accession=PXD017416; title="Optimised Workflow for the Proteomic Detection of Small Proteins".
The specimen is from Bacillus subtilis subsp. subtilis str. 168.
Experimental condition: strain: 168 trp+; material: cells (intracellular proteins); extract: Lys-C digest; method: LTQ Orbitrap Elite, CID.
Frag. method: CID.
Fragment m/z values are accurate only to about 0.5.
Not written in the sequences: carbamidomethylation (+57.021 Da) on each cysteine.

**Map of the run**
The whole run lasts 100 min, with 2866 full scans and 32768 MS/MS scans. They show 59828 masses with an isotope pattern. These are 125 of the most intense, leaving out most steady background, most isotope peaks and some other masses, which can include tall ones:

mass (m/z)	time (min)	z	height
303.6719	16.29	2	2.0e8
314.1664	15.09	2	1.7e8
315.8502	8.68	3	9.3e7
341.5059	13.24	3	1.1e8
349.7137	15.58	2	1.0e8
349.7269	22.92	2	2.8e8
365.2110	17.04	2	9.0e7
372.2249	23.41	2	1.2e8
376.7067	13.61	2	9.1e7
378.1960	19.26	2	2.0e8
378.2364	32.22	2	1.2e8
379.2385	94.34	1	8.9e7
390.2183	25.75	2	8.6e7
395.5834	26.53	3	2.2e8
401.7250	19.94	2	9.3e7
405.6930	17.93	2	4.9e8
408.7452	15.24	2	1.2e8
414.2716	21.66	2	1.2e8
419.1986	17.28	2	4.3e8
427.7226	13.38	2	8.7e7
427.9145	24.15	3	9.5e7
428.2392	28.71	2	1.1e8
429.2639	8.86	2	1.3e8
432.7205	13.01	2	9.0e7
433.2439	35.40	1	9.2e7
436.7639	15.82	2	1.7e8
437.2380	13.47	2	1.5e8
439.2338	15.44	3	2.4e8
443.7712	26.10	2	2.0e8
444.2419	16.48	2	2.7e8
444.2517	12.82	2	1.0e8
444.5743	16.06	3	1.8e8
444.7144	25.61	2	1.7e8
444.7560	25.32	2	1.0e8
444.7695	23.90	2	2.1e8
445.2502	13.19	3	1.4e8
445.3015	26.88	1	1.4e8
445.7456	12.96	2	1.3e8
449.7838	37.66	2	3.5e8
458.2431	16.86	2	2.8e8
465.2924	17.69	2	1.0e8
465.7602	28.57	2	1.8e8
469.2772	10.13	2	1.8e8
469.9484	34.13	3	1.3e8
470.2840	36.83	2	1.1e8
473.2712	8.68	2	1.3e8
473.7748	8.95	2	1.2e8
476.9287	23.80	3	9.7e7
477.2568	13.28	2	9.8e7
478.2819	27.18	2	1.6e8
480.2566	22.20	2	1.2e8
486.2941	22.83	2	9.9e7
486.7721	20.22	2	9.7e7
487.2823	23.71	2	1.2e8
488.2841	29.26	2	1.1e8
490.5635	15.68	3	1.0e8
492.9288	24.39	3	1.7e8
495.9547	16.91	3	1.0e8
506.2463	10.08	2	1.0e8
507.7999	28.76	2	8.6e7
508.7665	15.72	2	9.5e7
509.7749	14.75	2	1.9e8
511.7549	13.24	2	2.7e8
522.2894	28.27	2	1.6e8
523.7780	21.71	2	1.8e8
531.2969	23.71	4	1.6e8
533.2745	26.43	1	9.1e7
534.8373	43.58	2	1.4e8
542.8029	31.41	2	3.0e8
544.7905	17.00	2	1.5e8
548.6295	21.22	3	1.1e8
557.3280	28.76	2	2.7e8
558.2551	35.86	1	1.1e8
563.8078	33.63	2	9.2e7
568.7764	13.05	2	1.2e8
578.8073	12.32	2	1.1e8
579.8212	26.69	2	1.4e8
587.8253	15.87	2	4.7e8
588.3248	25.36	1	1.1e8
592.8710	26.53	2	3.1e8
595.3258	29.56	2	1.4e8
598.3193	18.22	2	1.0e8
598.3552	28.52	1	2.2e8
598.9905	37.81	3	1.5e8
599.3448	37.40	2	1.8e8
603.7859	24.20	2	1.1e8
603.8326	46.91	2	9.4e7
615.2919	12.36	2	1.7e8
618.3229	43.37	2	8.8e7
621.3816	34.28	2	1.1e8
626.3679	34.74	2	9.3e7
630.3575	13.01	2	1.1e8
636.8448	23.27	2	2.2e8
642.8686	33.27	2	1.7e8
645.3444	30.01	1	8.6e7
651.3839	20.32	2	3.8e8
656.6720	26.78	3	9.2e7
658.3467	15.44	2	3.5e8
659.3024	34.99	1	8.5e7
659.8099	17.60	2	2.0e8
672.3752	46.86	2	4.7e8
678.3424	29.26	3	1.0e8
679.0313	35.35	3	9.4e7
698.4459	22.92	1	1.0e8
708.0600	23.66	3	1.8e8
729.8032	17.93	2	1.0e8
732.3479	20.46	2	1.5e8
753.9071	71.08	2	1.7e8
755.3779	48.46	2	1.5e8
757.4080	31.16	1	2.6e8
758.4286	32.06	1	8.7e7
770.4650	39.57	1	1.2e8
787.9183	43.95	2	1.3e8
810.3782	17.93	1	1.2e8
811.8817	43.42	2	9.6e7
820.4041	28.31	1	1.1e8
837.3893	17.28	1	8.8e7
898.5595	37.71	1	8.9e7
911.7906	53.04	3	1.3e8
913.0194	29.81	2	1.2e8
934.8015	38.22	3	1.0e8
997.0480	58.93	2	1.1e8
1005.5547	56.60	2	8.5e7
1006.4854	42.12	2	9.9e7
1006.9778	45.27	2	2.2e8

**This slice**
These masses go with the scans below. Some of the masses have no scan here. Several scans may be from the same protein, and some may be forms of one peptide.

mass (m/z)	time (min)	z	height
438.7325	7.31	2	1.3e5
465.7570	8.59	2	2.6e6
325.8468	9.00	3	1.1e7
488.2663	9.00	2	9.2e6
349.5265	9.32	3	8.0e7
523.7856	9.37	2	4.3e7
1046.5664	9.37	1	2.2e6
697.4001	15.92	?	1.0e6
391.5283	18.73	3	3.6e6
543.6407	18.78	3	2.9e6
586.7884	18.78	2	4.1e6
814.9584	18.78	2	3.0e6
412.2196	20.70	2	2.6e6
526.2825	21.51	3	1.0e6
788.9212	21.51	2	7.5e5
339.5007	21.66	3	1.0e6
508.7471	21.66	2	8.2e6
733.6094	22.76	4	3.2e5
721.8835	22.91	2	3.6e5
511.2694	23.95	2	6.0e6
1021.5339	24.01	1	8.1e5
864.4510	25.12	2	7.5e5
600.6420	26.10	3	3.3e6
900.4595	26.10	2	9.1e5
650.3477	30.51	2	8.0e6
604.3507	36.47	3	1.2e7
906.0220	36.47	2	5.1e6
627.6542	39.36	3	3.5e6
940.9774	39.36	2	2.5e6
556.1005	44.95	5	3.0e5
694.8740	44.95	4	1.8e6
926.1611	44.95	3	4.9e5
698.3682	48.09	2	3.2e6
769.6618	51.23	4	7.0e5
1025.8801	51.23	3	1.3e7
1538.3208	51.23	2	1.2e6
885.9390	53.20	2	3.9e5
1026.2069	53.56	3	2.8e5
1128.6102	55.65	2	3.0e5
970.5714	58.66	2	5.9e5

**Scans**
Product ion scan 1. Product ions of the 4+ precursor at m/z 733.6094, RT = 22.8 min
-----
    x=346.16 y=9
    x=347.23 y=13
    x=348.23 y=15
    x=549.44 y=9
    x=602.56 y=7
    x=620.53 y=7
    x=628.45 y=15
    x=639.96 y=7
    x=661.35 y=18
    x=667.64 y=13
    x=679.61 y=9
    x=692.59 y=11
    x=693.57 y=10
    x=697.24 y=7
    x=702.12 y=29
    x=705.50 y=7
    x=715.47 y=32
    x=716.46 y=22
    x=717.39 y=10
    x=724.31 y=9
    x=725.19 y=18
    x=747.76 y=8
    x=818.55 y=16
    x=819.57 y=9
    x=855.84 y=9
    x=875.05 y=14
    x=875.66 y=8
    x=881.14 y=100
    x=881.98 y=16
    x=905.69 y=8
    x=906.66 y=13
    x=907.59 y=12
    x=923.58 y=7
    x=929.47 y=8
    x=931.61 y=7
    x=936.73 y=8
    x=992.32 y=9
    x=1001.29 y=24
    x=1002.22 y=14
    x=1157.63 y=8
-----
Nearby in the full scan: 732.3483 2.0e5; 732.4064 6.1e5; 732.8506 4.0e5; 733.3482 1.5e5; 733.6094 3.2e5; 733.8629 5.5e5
Peak annotations: y7+ at 818.55, y8+ at 931.61, y11++ at 639.96, y20+++ at 747.76, y24+++ at 881.14, b6+ at 692.59, b8+ at 905.69, b17++ at 936.73, b18++ at 1001.29, b19+++ at 705.50, b25+++ at 929.47, a5+ at 549.44, y7+ M+1 at 819.57
Assignment: YKPTSN(deam)GRRGMTTSDFAEITTDKPEK
Estimated confidence: outside chance
Source protein: Large ribosomal subunit protein uL2 (rplB, P42919), if the peptide is right

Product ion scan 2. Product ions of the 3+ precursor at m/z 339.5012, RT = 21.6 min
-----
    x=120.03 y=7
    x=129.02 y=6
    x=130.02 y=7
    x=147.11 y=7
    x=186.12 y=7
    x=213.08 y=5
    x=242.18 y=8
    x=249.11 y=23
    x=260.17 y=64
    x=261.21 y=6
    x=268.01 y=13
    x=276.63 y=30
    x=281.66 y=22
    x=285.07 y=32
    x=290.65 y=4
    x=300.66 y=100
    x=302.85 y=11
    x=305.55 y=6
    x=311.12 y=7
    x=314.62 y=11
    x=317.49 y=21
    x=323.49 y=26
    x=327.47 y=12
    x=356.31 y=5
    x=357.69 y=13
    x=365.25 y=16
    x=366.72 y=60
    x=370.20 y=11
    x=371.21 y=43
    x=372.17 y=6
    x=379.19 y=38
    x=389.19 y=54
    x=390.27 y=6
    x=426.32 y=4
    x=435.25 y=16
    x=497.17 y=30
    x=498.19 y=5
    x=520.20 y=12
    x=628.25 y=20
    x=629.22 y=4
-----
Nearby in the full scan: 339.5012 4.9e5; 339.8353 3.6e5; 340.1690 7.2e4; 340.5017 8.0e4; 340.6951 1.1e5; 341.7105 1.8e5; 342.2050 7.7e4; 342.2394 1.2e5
Peak annotations: y1+ at 147.11, y2+ at 260.17, y3+ at 389.19, y4+ at 520.20, y6++ at 366.72, y7++ at 435.25, b2+ at 285.07, b4+ at 497.17, b4++ at 249.11, b5+ at 628.25, b5++ at 314.62, b6++ at 379.19, y1-H2O+ at 129.02, y1-NH3+ at 130.02, y2-H2O+ at 242.18, y3-H2O+ at 371.21, y6-H2O++ at 357.69, b5-H2O++ at 305.55, b6-H2O++ at 370.20, y3+ M+1 at 390.27, b4+ M+1 at 498.19, b5+ M+1 at 629.22
Assignment: FHPDMEIK
Estimated confidence: secure
Source protein: Large ribosomal subunit protein uL6 (rplF, P46898)

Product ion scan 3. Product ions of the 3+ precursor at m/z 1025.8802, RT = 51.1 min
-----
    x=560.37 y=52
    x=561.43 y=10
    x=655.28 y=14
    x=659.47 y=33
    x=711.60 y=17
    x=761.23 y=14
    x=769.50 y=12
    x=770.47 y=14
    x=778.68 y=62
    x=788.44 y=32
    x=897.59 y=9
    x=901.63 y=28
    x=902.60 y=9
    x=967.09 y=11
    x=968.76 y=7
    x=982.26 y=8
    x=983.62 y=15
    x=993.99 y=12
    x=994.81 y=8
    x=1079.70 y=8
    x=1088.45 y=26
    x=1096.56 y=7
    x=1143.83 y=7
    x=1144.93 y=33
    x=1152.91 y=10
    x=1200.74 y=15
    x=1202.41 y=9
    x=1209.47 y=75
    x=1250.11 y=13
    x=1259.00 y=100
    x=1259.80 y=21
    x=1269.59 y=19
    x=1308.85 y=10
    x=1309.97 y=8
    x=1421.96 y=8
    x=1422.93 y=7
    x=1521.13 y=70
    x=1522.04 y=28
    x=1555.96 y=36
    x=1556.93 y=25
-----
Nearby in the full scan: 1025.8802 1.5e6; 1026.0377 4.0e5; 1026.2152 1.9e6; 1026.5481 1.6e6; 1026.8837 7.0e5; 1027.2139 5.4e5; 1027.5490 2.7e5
Peak annotations: y5+ at 560.37, y6+ at 659.47, y7+ at 788.44, y8+ at 901.63, y10+ at 1143.83, y11+ at 1200.74, y14+ at 1555.96, y14++ at 778.68, y23++ at 1269.59, b9+ at 983.62, b12+ at 1308.85, b12++ at 655.28, b13+ at 1421.96, b13++ at 711.60, b14+ at 1521.13, b14++ at 761.23, b18++ at 967.09, b20++ at 1088.45, b21++ at 1144.93, b22++ at 1209.47, b23++ at 1259.00, y7-H2O+ at 770.47, y14-H2O++ at 769.50, y5+ M+1 at 561.43, y8+ M+1 at 902.60, b12+ M+1 at 1309.97, b13+ M+1 at 1422.93, b14+ M+1 at 1522.04, y14+ M+1 at 1556.93
Assignment: LVLNVGYSHPVEIVPEEGIEIEVPSQTK
Estimated confidence: probable
Source protein: Large ribosomal subunit protein uL6 (rplF, P46898)

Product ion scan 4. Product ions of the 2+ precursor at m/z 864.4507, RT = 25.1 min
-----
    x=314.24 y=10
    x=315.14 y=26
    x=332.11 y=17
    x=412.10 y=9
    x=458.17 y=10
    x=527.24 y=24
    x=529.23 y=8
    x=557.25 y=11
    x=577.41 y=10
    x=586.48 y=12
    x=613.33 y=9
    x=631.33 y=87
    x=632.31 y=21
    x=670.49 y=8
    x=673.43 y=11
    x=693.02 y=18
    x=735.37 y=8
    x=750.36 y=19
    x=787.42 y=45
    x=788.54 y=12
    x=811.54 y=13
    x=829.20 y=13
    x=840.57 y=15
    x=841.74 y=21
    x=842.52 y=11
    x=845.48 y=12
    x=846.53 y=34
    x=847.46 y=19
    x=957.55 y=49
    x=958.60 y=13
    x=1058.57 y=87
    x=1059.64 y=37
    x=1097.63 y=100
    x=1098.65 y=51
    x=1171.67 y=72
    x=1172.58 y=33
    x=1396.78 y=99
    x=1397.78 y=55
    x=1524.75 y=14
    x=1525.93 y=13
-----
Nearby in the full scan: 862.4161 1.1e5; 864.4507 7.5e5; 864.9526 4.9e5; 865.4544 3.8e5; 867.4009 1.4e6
Peak annotations: nothing assigned
Assignment: unassigned

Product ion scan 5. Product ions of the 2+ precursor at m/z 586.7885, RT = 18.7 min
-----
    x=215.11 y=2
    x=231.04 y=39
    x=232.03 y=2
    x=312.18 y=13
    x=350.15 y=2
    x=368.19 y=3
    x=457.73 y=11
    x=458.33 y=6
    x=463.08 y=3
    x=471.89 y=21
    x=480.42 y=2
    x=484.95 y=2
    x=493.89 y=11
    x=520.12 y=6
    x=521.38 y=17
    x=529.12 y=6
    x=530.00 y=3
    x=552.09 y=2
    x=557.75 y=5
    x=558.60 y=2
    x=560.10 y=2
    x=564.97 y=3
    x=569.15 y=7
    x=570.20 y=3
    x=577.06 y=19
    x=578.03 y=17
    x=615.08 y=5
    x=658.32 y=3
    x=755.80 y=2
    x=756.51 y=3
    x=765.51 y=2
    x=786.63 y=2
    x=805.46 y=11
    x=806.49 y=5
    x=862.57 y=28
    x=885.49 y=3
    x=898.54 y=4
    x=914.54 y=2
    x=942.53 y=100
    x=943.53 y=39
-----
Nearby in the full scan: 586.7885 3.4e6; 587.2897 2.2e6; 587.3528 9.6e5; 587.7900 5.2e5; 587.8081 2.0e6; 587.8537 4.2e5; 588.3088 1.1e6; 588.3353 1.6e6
Peak annotations: y2+ at 231.04, y3+ at 368.19, y8++ at 493.89, b6+ at 658.32, b7+ at 805.46, b8+ at 942.53, b8++ at 471.89, y3-H2O+ at 350.15, a8+ at 914.54, b7+ M+1 at 806.49, b8+ M+1 at 943.53
Assignment: GELTRTFHPD
Estimated confidence: secure
Source protein: Large ribosomal subunit protein uL6 (rplF, P46898)

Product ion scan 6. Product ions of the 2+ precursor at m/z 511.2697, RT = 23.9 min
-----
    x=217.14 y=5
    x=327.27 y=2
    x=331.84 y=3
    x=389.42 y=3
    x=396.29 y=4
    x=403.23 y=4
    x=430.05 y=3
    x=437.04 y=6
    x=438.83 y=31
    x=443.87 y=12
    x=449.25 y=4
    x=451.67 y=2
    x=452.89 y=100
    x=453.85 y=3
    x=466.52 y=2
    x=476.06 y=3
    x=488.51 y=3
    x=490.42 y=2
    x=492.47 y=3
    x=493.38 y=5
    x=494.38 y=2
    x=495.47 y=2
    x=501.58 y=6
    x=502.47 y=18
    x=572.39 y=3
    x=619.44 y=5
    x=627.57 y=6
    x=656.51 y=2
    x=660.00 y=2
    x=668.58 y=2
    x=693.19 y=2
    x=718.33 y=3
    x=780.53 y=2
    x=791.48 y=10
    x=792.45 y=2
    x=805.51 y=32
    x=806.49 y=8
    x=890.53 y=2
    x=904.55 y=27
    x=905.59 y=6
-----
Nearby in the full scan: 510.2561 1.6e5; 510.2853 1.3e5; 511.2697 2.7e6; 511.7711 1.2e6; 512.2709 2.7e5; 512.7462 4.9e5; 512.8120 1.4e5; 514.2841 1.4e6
Peak annotations: y2+ at 217.14, b3+ at 327.27, b4+ at 490.42, b5+ at 619.44, b7+ at 805.51, b8+ at 904.55, b8++ at 452.89, b8-H2O++ at 443.87, precursor-H2O++ at 502.47, b7+ M+1 at 806.49, b8+ M+1 at 905.59
Assignment: GIRYEGEVV
Estimated confidence: secure
Source protein: Large ribosomal subunit protein uL6 (rplF, P46898)

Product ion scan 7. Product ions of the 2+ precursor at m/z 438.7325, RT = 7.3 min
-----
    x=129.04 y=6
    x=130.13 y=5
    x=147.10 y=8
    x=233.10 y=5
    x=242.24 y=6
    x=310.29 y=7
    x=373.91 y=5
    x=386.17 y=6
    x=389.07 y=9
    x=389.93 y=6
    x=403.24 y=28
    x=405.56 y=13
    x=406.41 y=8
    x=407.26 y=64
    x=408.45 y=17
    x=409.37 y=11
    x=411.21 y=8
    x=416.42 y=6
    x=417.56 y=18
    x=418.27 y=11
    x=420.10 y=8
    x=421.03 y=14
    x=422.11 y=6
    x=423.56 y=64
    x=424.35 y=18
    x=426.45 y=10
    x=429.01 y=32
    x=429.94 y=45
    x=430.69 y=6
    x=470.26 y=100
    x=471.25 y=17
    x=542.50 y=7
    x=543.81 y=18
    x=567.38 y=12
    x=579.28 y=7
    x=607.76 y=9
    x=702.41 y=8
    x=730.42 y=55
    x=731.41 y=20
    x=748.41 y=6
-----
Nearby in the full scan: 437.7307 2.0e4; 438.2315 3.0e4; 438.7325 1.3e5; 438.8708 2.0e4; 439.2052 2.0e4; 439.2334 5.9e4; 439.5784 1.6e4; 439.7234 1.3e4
Peak annotations: y1+ at 147.10, y2+ at 310.29, y3+ at 407.26, b4+ at 470.26, b5+ at 567.38, b6+ at 730.42, y6-H2O+ or a6+ at 702.41, precursor-H2O++ at 429.94, y3+ M+1 at 408.45, b4+ M+1 at 471.25, b6+ M+1 at 731.41
Assignment: RSPEPYK
Estimated confidence: probable
Source protein: Large ribosomal subunit protein uL6 (rplF, P46898)

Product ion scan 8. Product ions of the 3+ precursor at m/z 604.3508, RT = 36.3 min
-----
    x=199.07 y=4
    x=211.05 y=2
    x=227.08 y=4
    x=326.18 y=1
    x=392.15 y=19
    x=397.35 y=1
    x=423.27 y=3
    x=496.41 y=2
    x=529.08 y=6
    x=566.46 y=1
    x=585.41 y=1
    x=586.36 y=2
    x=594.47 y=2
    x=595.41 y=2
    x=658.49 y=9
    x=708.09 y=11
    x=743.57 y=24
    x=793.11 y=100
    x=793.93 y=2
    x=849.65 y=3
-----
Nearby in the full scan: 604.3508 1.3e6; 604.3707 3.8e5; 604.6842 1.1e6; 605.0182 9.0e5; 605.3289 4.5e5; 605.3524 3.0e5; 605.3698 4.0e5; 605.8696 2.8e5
Peak annotations: y7++ at 423.27, y11++ at 658.49, y12++ at 708.09, y13++ at 743.57, y14++ at 793.11, y15++ at 849.65, b2+ at 227.08, b3+ at 326.18, b6+ at 595.41
Assignment: LIVAVVQDQDSNRLLK
Estimated confidence: secure
Source protein: Cyclic di-AMP receptor A (darA, P37538)

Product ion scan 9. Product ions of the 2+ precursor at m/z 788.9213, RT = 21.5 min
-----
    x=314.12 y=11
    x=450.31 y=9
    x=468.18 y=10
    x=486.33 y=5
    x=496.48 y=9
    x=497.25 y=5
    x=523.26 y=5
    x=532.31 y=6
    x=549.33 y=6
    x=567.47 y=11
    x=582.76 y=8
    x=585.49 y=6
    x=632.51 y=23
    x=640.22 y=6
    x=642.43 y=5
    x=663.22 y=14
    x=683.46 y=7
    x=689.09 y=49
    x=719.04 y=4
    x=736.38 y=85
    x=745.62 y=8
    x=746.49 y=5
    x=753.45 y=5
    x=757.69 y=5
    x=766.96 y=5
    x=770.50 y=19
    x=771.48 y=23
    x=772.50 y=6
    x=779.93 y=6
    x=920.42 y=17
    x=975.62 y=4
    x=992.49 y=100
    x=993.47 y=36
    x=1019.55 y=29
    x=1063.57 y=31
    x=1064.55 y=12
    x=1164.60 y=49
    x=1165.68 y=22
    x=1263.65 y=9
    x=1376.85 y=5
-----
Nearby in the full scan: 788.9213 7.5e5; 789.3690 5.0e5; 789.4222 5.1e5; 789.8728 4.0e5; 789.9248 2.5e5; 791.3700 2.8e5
Peak annotations: y8+ at 992.49, y9+ at 1063.57, y9++ at 532.31, y10+ at 1164.60, y10++ at 582.76, y11+ at 1263.65, y11++ at 632.51, y12+ at 1376.85, y12++ at 689.09, b3+ at 314.12, b6+ at 585.49, y9-H2O++ at 523.26, b6-H2O+ at 567.47, a5+ at 486.33, precursor-H2O++ at 779.93, y8+ M+1 at 993.47, y9+ M+1 at 1064.55, y10+ M+1 at 1165.68
Assignment: TVLVTAPYNEEGRK
Estimated confidence: probable
Source protein: Putative 2-hydroxyacid dehydrogenase YoaD (yoaD, O34815)

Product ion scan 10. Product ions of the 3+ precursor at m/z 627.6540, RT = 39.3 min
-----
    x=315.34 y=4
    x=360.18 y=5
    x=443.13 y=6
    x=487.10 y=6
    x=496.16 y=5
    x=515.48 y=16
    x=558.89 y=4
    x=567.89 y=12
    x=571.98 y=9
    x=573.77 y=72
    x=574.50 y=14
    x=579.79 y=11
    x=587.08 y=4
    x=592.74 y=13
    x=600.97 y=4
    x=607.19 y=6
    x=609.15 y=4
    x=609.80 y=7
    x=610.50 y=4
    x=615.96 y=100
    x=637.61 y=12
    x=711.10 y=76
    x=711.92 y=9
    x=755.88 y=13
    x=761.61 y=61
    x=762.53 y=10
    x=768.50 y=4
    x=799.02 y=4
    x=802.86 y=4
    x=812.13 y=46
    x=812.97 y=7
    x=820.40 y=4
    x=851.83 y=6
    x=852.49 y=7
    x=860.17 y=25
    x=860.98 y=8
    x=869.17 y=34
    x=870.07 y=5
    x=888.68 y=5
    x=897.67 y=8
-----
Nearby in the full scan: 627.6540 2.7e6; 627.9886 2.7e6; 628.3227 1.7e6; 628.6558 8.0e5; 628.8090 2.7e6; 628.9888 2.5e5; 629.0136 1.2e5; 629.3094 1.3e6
Peak annotations: y5++ at 315.34, y9++ at 515.48, y10++ at 571.98, y11++ at 637.61, y12++ at 711.10, y14++ at 812.13, y15++ at 869.17, y15+++ at 579.79, y16++ at 897.67, b8+ at 852.49, y15-H2O++ at 860.17, b5-H2O+ at 443.13, y13++ or b14++ at 761.61
Assignment: SGNTTFMIGVEDIRVNK
Estimated confidence: secure
Source protein: Cyclic di-AMP receptor A (darA, P37538)

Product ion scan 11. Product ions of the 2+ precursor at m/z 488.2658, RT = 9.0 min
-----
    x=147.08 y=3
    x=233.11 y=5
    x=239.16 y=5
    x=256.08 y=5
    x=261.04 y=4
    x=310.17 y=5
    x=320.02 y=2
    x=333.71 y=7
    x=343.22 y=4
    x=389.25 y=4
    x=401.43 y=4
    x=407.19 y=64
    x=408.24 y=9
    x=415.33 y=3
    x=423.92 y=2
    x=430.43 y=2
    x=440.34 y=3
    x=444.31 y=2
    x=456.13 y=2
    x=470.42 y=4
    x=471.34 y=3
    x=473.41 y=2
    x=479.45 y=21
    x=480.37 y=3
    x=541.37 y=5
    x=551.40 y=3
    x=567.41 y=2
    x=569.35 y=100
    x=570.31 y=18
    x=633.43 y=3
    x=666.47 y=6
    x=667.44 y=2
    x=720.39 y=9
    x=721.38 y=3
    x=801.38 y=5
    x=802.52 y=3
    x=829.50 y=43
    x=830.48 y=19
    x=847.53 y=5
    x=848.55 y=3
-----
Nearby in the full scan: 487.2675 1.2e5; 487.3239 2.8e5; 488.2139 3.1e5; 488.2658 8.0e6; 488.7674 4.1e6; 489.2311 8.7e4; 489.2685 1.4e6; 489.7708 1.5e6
Compared with scan 7, the neutral mass is about 99.07 Da heavier. Recurring here: scan 7's y1+, y2+ and y3+. Shifted by that mass: scan 7's b4+ to 569.35 (b5+ here), b5+ to 666.47 (b6+ here), b6+ to 829.50 (b7+ here).
Peak annotations: y1+ at 147.08, y2+ at 310.17, y3+ at 407.19, y5+ at 633.43, y6+ at 720.39, b2+ at 256.08, b3+ at 343.22, b4+ at 440.34, b5+ at 569.35, b6+ at 666.47, b7+ at 829.50, y3-H2O+ at 389.25, b2-NH3+ at 239.16, b5-H2O+ at 551.40, a5+ at 541.37, precursor-H2O++ at 479.45, y3+ M+1 at 408.24, b5+ M+1 at 570.31, b6+ M+1 at 667.44, y6+ M+1 at 721.38, b7+ M+1 at 830.48
Assignment: VRSPEPYK
Estimated confidence: secure
Source protein: Large ribosomal subunit protein uL6 (rplF, P46898)

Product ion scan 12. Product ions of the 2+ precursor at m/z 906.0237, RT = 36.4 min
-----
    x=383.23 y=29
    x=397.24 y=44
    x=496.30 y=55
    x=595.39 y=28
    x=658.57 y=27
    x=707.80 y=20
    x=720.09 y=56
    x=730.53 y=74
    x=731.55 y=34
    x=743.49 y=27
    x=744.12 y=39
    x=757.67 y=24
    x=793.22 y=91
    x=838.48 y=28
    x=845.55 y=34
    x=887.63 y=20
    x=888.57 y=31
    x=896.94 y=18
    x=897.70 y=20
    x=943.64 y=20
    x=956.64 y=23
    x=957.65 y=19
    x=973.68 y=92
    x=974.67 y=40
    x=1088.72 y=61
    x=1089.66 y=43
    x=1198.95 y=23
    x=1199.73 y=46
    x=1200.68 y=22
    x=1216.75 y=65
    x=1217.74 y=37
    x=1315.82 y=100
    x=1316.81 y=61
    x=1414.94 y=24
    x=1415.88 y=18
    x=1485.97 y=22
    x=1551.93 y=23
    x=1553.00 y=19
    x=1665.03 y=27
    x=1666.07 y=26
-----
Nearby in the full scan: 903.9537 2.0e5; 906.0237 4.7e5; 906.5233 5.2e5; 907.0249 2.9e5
Same neutral mass as scan 8, in a different charge state and at about the same time. Recurring here: scan 8's b6+, y11++, y12++, y13++ and y14++.
Peak annotations: y6+ at 730.53, y7+ at 845.55, y8+ at 973.68, y9+ at 1088.72, y10+ at 1216.75, y11+ at 1315.82, y11++ at 658.57, y12+ at 1414.94, y12++ at 707.80, y13+ at 1485.97, y13++ at 743.49, y14++ at 793.22, b4+ at 397.24, b5+ at 496.30, b6+ at 595.39, b8+ at 838.48, b13++ at 720.09, b14+ at 1551.93, b15+ at 1665.03, y8-NH3+ at 956.64, precursor-H2O++ at 896.94, y6+ M+1 at 731.55, y8+ M+1 at 974.67, y9+ M+1 at 1089.66, y10+ M+1 at 1217.74, y11+ M+1 at 1316.81, y12+ M+1 at 1415.88, b14+ M+1 at 1553.00, b15+ M+1 at 1666.07
Assignment: LIVAVVQDQDSNRLLK
Estimated confidence: secure
Source protein: Cyclic di-AMP receptor A (darA, P37538)

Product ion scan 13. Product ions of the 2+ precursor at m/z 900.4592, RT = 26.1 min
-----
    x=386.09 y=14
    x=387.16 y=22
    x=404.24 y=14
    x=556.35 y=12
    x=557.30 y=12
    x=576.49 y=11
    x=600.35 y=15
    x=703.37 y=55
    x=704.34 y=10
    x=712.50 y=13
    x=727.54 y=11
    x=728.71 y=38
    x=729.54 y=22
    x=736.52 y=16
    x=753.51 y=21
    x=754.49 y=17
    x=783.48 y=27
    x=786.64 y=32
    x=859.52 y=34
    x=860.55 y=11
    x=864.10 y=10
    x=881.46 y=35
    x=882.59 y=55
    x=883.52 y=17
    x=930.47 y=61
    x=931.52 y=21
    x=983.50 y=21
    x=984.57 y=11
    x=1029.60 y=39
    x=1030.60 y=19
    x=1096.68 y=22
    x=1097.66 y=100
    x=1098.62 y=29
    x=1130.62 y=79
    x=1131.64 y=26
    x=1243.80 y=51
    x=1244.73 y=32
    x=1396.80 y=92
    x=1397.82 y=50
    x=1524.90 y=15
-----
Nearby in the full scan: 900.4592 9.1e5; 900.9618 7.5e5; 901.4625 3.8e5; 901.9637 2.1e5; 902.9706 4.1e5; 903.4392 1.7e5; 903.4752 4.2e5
Peak annotations: y3+ at 404.24, y6+ at 703.37, y7+ at 859.52, y8+ at 930.47, y9+ at 1029.60, y10+ at 1130.62, y11+ at 1243.80, y14++ at 786.64, b5+ at 557.30, b10+ at 1097.66, b13+ at 1396.80, b14+ at 1524.90, y3-NH3+ at 387.16, b7-H2O+ at 753.51, y6+ M+1 at 704.34, y7+ M+1 at 860.55, y8+ M+1 at 931.52, y9+ M+1 at 1030.60, b10+ M+1 at 1098.62, y10+ M+1 at 1131.64, y11+ M+1 at 1244.73, b13+ M+1 at 1397.82
Assignment: VEDNVLTVARPSDQKE
Estimated confidence: secure
Source protein: Large ribosomal subunit protein uL6 (rplF, P46898)

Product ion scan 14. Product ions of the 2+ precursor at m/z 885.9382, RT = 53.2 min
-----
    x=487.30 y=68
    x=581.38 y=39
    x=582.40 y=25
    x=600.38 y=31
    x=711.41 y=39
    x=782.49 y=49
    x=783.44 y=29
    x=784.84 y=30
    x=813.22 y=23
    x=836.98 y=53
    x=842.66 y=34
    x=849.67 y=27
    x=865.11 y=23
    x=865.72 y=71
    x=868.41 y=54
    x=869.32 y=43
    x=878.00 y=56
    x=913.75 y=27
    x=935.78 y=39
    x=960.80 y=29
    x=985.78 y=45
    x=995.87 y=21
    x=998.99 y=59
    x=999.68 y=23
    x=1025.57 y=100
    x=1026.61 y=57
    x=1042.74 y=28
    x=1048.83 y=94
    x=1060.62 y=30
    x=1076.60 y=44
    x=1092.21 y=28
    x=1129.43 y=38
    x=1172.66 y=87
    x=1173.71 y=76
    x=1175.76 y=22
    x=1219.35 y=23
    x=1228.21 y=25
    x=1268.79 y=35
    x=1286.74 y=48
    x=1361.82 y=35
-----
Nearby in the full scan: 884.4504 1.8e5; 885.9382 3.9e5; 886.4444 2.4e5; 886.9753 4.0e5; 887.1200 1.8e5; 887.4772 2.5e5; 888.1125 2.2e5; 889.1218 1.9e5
Peak annotations: y5+ at 711.41, y6+ at 782.49, y9+ at 1025.57, y10+ at 1172.66, b10+ at 1060.62, b5-H2O+ at 581.38, y6+ M+1 at 783.44, y9+ M+1 at 1026.61, y10+ M+1 at 1173.71
Assignment: ELENLFGSVAYQSWK
Estimated confidence: probable
Source protein: Putative 2-hydroxyacid dehydrogenase YoaD (yoaD, O34815)

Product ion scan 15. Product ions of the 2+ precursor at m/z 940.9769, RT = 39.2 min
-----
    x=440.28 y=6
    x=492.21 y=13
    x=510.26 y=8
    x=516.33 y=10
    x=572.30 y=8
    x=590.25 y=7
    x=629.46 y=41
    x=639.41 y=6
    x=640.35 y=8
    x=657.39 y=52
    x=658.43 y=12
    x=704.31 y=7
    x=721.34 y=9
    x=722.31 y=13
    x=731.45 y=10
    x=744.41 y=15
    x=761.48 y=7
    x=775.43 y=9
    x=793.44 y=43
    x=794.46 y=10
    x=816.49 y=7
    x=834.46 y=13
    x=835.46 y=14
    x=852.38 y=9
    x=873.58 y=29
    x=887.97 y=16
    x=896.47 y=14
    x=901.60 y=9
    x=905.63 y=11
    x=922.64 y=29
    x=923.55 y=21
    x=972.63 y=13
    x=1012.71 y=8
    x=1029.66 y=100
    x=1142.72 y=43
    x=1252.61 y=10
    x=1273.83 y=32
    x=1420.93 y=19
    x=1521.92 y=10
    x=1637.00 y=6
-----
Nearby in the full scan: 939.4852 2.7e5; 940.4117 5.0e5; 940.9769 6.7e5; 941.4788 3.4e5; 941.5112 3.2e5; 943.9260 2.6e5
Peak annotations: y4+ at 516.33, y5+ at 629.46, y6+ at 744.41, y7+ at 873.58, y8+ at 972.63, y9+ at 1029.66, y10+ at 1142.72, y11+ at 1273.83, y12+ at 1420.93, y13+ at 1521.92, b8+ at 852.38, b12+ at 1252.61, y9-NH3+ at 1012.71, b6-H2O+ at 590.25, b7-H2O+ at 721.34, b7-NH3+ at 722.31, b8-H2O+ at 834.46, b8-NH3+ at 835.46
Assignment: SGNTTFMIGVEDIRVNK
Estimated confidence: secure
Source protein: Cyclic di-AMP receptor A (darA, P37538)

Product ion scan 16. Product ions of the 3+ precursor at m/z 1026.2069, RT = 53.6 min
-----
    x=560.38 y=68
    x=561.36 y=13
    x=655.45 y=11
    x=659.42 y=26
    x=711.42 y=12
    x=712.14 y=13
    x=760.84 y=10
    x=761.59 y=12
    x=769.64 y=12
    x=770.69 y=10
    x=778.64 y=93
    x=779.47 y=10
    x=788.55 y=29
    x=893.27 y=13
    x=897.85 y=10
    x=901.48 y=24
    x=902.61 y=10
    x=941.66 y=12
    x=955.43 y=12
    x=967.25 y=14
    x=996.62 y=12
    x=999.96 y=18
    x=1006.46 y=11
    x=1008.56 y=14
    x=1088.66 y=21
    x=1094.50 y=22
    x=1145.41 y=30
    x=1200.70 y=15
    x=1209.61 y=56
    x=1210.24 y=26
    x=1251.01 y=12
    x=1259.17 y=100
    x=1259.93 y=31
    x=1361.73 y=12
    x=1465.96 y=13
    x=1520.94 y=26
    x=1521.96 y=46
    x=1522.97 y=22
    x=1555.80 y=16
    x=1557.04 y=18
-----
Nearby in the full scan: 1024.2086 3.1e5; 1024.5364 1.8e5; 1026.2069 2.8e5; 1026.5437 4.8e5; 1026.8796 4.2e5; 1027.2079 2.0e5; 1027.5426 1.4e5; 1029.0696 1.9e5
Relative to scan 3, the neutral mass is about 0.98 Da heavier. Shared peaks include that scan's b23++, y5+, y6+, y7+, y8+, y11+, y14+ and y14++.
Peak annotations: y5+ at 560.38, y6+ at 659.42, y7+ at 788.55, y8+ at 901.48, y11+ at 1200.70, y14+ at 1555.80, y14++ at 778.64, b12++ at 655.45, b13++ at 712.14, b14+ at 1521.96, b14++ at 761.59, b20++ at 1088.66, b21++ at 1145.41, b22++ at 1209.61, b23++ at 1259.17, b27++ at 1465.96, y14-H2O++ at 769.64, y5+ M+1 at 561.36, y8+ M+1 at 902.61, b14+ M+1 at 1522.97
Assignment: LVLN(deam)VGYSHPVEIVPEEGIEIEVPSQTK
Estimated confidence: favoured
Source protein: Large ribosomal subunit protein uL6 (rplF, P46898), if the peptide is right

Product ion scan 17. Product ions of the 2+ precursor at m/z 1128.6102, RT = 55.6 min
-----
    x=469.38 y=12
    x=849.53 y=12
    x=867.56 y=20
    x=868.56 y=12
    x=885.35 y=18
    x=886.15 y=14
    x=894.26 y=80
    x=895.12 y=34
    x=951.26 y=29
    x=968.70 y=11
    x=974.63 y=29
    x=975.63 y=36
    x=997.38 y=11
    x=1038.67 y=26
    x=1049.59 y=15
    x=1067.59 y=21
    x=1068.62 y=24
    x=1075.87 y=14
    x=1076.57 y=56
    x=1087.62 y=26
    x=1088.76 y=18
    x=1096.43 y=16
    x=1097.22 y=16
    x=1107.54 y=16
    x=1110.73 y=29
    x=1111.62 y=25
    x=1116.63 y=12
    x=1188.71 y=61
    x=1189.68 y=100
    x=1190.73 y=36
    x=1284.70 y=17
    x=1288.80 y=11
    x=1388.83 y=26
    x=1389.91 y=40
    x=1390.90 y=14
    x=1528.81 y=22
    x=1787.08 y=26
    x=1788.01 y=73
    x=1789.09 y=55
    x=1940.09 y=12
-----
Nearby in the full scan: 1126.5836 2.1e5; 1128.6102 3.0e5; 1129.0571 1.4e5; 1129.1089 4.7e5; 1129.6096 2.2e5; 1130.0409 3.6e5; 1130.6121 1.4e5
Peak annotations: y9+ at 975.63, y11+ at 1189.68, y12+ at 1288.80, y13+ at 1389.91, y17+ at 1788.01, y17++ at 894.26, y18++ at 951.26, b4+ at 469.38, b8+ at 867.56, b9+ at 968.70, b10+ at 1067.59, b18+ at 1940.09, b8-H2O+ at 849.53, b10-H2O+ at 1049.59, b8+ M+1 at 868.56, y11+ M+1 at 1190.73, y13+ M+1 at 1390.90, y17+ M+1 at 1789.09
Assignment: LLEIPSDVTVTLNDN(deam)NTVAVK
Estimated confidence: outside chance
Close rivals: LLEIPSDVTVTLN(deam)DNNTVAVK (outside chance); LLEIPSDVTVTLNDNN(deam)TVAVK (outside chance)
Source protein: Large ribosomal subunit protein uL6 (rplF, P46898)

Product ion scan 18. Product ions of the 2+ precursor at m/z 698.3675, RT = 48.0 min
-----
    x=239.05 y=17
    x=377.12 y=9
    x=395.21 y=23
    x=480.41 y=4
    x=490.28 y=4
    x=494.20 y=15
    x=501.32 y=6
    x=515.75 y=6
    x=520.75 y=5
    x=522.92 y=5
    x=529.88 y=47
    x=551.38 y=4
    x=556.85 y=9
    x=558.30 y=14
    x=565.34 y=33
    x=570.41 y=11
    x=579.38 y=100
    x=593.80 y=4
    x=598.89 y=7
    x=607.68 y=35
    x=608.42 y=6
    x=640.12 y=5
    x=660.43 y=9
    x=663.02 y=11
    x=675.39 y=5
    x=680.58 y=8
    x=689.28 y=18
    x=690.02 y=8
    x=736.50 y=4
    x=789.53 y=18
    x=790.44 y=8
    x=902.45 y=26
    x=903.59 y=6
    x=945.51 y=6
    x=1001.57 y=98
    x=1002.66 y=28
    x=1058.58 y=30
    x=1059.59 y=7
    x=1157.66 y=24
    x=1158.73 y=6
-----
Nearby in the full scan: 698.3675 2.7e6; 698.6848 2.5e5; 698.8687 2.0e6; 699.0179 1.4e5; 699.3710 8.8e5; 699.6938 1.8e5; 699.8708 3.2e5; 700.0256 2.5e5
Peak annotations: y2+ at 239.05, y4+ at 395.21, y5+ at 494.20, y7+ at 736.50, b4+ at 490.28, b6+ at 660.43, b7+ at 789.53, b8+ at 902.45, b9+ at 1001.57, b9++ at 501.32, b10+ at 1058.58, b10++ at 529.88, b11+ at 1157.66, b11++ at 579.38, y4-H2O+ at 377.12, y10-H2O++ at 522.92, y6+ or b12++ at 607.68, precursor-H2O++ at 689.28, b7+ M+1 at 790.44, b8+ M+1 at 903.59, b9+ M+1 at 1002.66, b10+ M+1 at 1059.59, b11+ M+1 at 1158.73
Assignment: GFERGLELVGVGY
Estimated confidence: secure
Source protein: Large ribosomal subunit protein uL6 (rplF, P46898)

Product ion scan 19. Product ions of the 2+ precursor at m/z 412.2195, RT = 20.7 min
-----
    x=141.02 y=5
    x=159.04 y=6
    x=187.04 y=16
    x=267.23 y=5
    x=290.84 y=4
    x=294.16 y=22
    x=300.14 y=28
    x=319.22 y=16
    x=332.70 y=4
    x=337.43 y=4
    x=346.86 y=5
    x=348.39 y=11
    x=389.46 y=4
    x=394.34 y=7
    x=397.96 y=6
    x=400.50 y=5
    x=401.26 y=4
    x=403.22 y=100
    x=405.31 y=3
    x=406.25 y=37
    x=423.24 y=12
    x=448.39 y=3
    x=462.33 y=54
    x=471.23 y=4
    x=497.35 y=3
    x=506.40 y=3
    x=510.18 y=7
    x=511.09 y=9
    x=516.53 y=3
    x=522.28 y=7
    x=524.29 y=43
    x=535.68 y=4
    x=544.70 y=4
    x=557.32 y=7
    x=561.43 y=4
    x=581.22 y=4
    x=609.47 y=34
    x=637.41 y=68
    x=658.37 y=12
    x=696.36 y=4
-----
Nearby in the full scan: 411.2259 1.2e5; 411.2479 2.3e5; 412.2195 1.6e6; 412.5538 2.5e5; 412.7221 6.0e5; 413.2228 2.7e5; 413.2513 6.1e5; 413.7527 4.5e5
Peak annotations: y2+ at 267.23, y3+ at 423.24, y4+ at 524.29, y5+ at 637.41, y5++ at 319.22, b2+ at 187.04, b3+ at 300.14, b4+ at 401.26, b5+ at 557.32, b6+ at 658.37, y3-H2O+ at 405.31, y3-NH3+ at 406.25, a2+ at 159.04, precursor-H2O++ at 403.22
Assignment: GELTRTF
Estimated confidence: secure
Source protein: Large ribosomal subunit protein uL6 (rplF, P46898)

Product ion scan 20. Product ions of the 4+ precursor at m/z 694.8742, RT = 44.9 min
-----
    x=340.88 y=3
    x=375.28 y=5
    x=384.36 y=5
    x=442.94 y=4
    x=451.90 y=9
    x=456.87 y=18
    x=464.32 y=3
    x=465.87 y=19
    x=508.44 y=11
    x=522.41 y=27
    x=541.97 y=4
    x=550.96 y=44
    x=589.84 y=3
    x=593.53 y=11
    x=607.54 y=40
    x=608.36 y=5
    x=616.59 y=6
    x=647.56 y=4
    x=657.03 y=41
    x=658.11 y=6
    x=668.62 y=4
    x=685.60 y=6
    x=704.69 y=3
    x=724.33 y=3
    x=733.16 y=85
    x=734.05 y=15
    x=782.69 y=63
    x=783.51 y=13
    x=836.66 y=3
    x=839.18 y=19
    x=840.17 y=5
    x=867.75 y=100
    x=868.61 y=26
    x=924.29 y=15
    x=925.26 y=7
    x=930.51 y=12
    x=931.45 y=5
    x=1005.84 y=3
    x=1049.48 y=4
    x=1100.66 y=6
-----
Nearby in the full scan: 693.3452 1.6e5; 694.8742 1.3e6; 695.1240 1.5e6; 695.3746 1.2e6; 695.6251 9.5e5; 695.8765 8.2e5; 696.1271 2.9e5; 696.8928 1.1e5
Peak annotations: y7+ at 836.66, y12++ at 647.56, y13++ at 704.69, y14++ at 733.16, y15++ at 782.69, y16++ at 839.18, y17++ at 867.75, y18++ at 924.29, y18+++ at 616.59, y19++ at 1005.84, b4+ at 464.32, b5+ at 593.53, b6++ at 340.88, b7++ at 384.36, b8+ at 930.51, b8++ at 465.87, b10+ at 1100.66, b10++ at 550.96, b11++ at 607.54, b12++ at 657.03, b13++ at 685.60, b9++ or y15+++ at 522.41, b8+ M+1 at 931.45
Assignment: RLGHESSYIGIVGNDEAAAHLLNVLK
Estimated confidence: secure
Source protein: Fructosamine kinase FrlD (frlD, O32153)

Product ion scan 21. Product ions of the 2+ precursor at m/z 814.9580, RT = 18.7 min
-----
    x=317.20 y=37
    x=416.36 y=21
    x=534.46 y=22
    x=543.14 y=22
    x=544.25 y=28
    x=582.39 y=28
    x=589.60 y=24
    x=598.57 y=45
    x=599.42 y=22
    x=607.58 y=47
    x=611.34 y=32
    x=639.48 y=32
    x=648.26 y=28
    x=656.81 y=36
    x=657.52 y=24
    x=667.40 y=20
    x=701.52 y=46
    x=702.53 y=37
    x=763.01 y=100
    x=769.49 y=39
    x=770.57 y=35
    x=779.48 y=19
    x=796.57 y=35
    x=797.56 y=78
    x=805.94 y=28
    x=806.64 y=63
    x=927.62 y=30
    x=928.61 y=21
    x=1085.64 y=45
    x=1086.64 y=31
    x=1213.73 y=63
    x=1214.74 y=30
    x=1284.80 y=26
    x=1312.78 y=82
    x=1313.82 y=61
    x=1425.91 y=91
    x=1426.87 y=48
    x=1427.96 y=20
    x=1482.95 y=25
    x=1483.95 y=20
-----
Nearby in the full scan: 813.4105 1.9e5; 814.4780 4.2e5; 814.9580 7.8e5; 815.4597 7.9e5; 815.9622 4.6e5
Peak annotations: y3+ at 317.20, y4+ at 416.36, y5+ at 544.25, y7+ at 702.53, b6+ at 611.34, b8+ at 769.49, b10+ at 927.62, b12+ at 1085.64, b13+ at 1213.73, b13++ at 607.58, b14+ at 1312.78, b15+ at 1425.91, b16+ at 1482.95, b12-H2O++ at 534.46, a14+ at 1284.80, precursor-H2O++ at 805.94, b10+ M+1 at 928.61, b12+ M+1 at 1086.64, b13+ M+1 at 1214.74, b14+ M+1 at 1313.82, b15+ M+1 at 1426.87, b16+ M+1 at 1483.95
Assignment: GGQLVRSAGTSAQVLGK
Estimated confidence: secure
Source protein: Large ribosomal subunit protein uL2 (rplB, P42919)

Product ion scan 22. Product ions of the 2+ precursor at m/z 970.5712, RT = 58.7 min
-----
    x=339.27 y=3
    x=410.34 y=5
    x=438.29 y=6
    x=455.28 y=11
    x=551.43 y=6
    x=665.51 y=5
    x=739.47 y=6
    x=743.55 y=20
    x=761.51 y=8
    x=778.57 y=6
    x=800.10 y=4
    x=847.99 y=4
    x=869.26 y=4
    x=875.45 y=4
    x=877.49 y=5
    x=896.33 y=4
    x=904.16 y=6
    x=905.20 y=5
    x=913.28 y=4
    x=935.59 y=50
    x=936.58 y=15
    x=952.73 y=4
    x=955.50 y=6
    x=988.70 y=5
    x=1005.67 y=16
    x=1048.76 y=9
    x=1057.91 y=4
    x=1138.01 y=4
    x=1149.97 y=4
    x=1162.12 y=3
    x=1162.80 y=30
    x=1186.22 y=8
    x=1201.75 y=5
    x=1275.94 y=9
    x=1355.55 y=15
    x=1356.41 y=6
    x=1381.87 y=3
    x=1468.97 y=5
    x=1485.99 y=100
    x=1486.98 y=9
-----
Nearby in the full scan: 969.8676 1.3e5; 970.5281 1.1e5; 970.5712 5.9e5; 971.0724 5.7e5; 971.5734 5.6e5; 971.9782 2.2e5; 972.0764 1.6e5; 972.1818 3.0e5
Peak annotations: y7+ at 739.47, y9+ at 935.59, y10+ at 1048.76, y11+ at 1162.80, y12+ at 1275.94, y14+ at 1485.99, y14++ at 743.55, y15++ at 800.10, b5+ at 455.28, b7+ at 665.51, b8+ at 778.57, b10+ at 1005.67, b12+ at 1201.75, y14-NH3+ at 1468.97, b5-NH3+ at 438.29, b8-NH3+ at 761.51, b10-NH3+ at 988.70, y9+ M+1 at 936.58, y14+ M+1 at 1486.98
Assignment: VGNALPLINIPVGTVVHNI
Estimated confidence: secure
Source protein: Large ribosomal subunit protein uL2 (rplB, P42919)

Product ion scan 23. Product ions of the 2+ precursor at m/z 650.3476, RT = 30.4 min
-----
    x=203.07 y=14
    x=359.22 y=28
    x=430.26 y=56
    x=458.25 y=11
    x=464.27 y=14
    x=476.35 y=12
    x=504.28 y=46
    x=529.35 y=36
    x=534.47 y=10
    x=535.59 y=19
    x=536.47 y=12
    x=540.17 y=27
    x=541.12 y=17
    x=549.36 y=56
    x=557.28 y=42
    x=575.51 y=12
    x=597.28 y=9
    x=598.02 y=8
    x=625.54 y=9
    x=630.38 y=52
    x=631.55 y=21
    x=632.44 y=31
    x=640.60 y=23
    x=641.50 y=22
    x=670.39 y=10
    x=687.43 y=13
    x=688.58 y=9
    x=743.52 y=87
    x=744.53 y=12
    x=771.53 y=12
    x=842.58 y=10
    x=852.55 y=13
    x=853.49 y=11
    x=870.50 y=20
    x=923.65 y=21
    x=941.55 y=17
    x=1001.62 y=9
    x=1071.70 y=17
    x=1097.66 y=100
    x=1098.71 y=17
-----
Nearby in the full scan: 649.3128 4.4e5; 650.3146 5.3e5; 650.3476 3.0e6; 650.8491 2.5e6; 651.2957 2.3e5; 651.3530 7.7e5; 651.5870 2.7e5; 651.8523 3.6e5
Relative to scan 13, this peptide measures about 500.22 Da lighter. The peaks in common include scan 13's b5+ and b10+. Shifted by that mass: that scan's y6+ to 203.07 (y2+ here), y7+ to 359.22 (y3+ here), y8+ to 430.26 (y4+ here), y9+ to 529.35 (y5+ here), y10+ to 630.38 (y6+ here).
Peak annotations: y2+ at 203.07, y3+ at 359.22, y4+ at 430.26, y5+ at 529.35, y6+ at 630.38, y7+ at 743.52, y8+ at 842.58, y10+ at 1071.70, b4+ at 458.25, b5+ at 557.28, b6+ at 670.39, b7+ at 771.53, b8+ at 870.50, b9+ at 941.55, b10+ at 1097.66, b10++ at 549.36, b11++ at 598.02, b8-H2O+ at 852.55, y6+ M+1 at 631.55, y7+ M+1 at 744.53, b10+ M+1 at 1098.71
Assignment: VEDNVLTVARPS
Estimated confidence: secure
Source protein: Large ribosomal subunit protein uL6 (rplF, P46898)

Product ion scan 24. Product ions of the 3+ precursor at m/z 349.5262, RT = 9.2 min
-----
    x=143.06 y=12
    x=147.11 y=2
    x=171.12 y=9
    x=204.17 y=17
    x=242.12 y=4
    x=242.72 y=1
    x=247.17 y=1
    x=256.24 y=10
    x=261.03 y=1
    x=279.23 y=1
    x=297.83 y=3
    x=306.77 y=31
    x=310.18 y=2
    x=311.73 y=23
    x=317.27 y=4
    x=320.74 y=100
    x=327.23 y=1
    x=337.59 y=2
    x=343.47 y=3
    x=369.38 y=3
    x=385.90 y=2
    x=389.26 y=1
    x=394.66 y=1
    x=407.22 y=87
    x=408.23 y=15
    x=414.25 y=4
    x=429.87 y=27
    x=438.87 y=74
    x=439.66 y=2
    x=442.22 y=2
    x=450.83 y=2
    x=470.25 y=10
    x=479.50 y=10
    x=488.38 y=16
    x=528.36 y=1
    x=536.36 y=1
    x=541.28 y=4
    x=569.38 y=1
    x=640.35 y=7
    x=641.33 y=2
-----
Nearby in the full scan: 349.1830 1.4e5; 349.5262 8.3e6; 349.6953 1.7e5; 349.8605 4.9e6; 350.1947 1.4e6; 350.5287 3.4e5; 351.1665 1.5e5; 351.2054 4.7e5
Against scan 11, this peptide measures about 71.04 Da heavier. The peaks in common include that scan's y3+. Shifted by that mass: that scan's b3+ to 414.25 (b4+ here), b5+ to 640.35 (b6+ here).
Peak annotations: y3+ at 407.22, y3++ at 204.17, y5++ at 317.27, y7++ at 438.87, y8++ at 488.38, b2+ at 171.12, b4+ at 414.25, b5++ at 256.24, b6+ at 640.35, b6++ at 320.74, b7++ at 369.38, b8++ at 450.83, y7-H2O++ at 429.87, y8-H2O++ at 479.50, b6-H2O++ at 311.73, a2+ at 143.06, y3+ M+1 at 408.23, b6+ M+1 at 641.33
Assignment: AVRSPEPYK
Estimated confidence: secure
Source protein: Large ribosomal subunit protein uL6 (rplF, P46898)

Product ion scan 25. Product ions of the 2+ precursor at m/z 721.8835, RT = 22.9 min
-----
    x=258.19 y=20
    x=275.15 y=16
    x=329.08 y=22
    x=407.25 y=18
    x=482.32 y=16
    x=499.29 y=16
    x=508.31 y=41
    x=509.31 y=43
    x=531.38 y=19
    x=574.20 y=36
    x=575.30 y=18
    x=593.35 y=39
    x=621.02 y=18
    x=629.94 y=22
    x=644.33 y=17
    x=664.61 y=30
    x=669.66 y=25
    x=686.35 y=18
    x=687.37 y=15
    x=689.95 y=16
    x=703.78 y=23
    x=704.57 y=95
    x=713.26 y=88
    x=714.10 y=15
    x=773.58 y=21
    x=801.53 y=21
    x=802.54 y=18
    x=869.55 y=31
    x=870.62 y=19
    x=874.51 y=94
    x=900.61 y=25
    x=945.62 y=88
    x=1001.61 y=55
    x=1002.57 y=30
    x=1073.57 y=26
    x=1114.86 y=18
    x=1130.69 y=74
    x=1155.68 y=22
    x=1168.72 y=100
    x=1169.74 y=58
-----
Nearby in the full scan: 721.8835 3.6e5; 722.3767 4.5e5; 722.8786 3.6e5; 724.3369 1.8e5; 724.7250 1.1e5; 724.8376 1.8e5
Peak annotations: y2+ at 275.15, y5+ at 574.20, y7+ at 801.53, y8+ at 900.61, y9+ at 1001.61, y10+ at 1114.86, y12++ at 664.61, b3+ at 329.08, b8+ at 869.55, b11+ at 1168.72, y2-NH3+ at 258.19, precursor-H2O++ at 713.26, y5+ M+1 at 575.30, b8+ M+1 at 870.62, y9+ M+1 at 1002.57, b11+ M+1 at 1169.74
Assignment: DNVLTVARPSDQK
Estimated confidence: secure
Source protein: Large ribosomal subunit protein uL6 (rplF, P46898)

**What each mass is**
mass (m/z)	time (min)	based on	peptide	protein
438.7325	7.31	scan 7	RSPEPYK	rplF
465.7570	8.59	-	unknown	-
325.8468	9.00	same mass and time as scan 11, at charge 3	VRSPEPYK	rplF
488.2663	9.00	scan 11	VRSPEPYK	rplF
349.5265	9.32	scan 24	AVRSPEPYK	rplF
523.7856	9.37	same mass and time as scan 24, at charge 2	AVRSPEPYK	rplF
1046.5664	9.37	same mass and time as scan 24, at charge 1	AVRSPEPYK	rplF
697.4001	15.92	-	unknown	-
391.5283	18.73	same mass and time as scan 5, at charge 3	GELTRTFHPD	rplF
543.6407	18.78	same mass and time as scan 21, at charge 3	GGQLVRSAGTSAQVLGK	rplB
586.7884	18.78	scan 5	GELTRTFHPD	rplF
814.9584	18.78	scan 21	GGQLVRSAGTSAQVLGK	rplB
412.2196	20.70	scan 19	GELTRTF	rplF
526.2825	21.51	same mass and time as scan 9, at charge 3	TVLVTAPYNEEGRK	yoaD
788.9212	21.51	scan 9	TVLVTAPYNEEGRK	yoaD
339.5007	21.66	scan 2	FHPDMEIK	rplF
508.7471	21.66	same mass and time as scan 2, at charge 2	FHPDMEIK	rplF
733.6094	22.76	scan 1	YKPTSN(deam)GRRGMTTSDFAEITTDKPEK (only a guess)	rplB, if the peptide is right
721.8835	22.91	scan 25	DNVLTVARPSDQK	rplF
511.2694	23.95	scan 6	GIRYEGEVV	rplF
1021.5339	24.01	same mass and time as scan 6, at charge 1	GIRYEGEVV	rplF
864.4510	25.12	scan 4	unknown	-
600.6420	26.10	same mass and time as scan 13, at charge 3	VEDNVLTVARPSDQKE	rplF
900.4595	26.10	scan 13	VEDNVLTVARPSDQKE	rplF
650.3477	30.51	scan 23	VEDNVLTVARPS	rplF
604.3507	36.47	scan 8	LIVAVVQDQDSNRLLK	darA
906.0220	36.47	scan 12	LIVAVVQDQDSNRLLK	darA
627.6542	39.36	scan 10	SGNTTFMIGVEDIRVNK	darA
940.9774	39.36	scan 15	SGNTTFMIGVEDIRVNK	darA
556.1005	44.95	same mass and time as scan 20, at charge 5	RLGHESSYIGIVGNDEAAAHLLNVLK	frlD
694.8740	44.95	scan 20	RLGHESSYIGIVGNDEAAAHLLNVLK	frlD
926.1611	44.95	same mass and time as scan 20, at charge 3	RLGHESSYIGIVGNDEAAAHLLNVLK	frlD
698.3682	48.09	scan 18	GFERGLELVGVGY	rplF
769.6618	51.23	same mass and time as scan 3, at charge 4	LVLNVGYSHPVEIVPEEGIEIEVPSQTK	rplF
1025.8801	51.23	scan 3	LVLNVGYSHPVEIVPEEGIEIEVPSQTK	rplF
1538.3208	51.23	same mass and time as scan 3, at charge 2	LVLNVGYSHPVEIVPEEGIEIEVPSQTK	rplF
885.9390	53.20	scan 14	ELENLFGSVAYQSWK	yoaD
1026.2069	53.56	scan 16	LVLN(deam)VGYSHPVEIVPEEGIEIEVPSQTK (uncertain)	rplF, if the peptide is right
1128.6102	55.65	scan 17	LLEIPSDVTVTLNDN(deam)NTVAVK (site uncertain)	rplF
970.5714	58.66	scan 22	VGNALPLINIPVGTVVHNI	rplB

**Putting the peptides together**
- Scans 2, 3, 5, 6, 7, 11, 13, 17, 18, 19, 23, 24 and 25: 13 peptides of Large ribosomal subunit protein uL6 (rplF, P46898). These scans cover residues 8-28, 32-61, 83-95, 104-131, 151-159 and 162-170 of its 179 residues. Scan 16 may belong here too.
- Scans 8, 10, 12 and 15: 2 peptides of Cyclic di-AMP receptor A (darA, P37538). These scans cover residues 3-18 and 39-55 of its 109 residues.
- Scans 9 and 14: 2 peptides of Putative 2-hydroxyacid dehydrogenase YoaD (yoaD, O34815). These scans cover residues 13-41 of its 344 residues.
- Scans 21 and 22: 2 peptides of Large ribosomal subunit protein uL2 (rplB, P42919). These scans cover residues 126-144 and 151-167 of its 277 residues. Scan 1 may belong here too.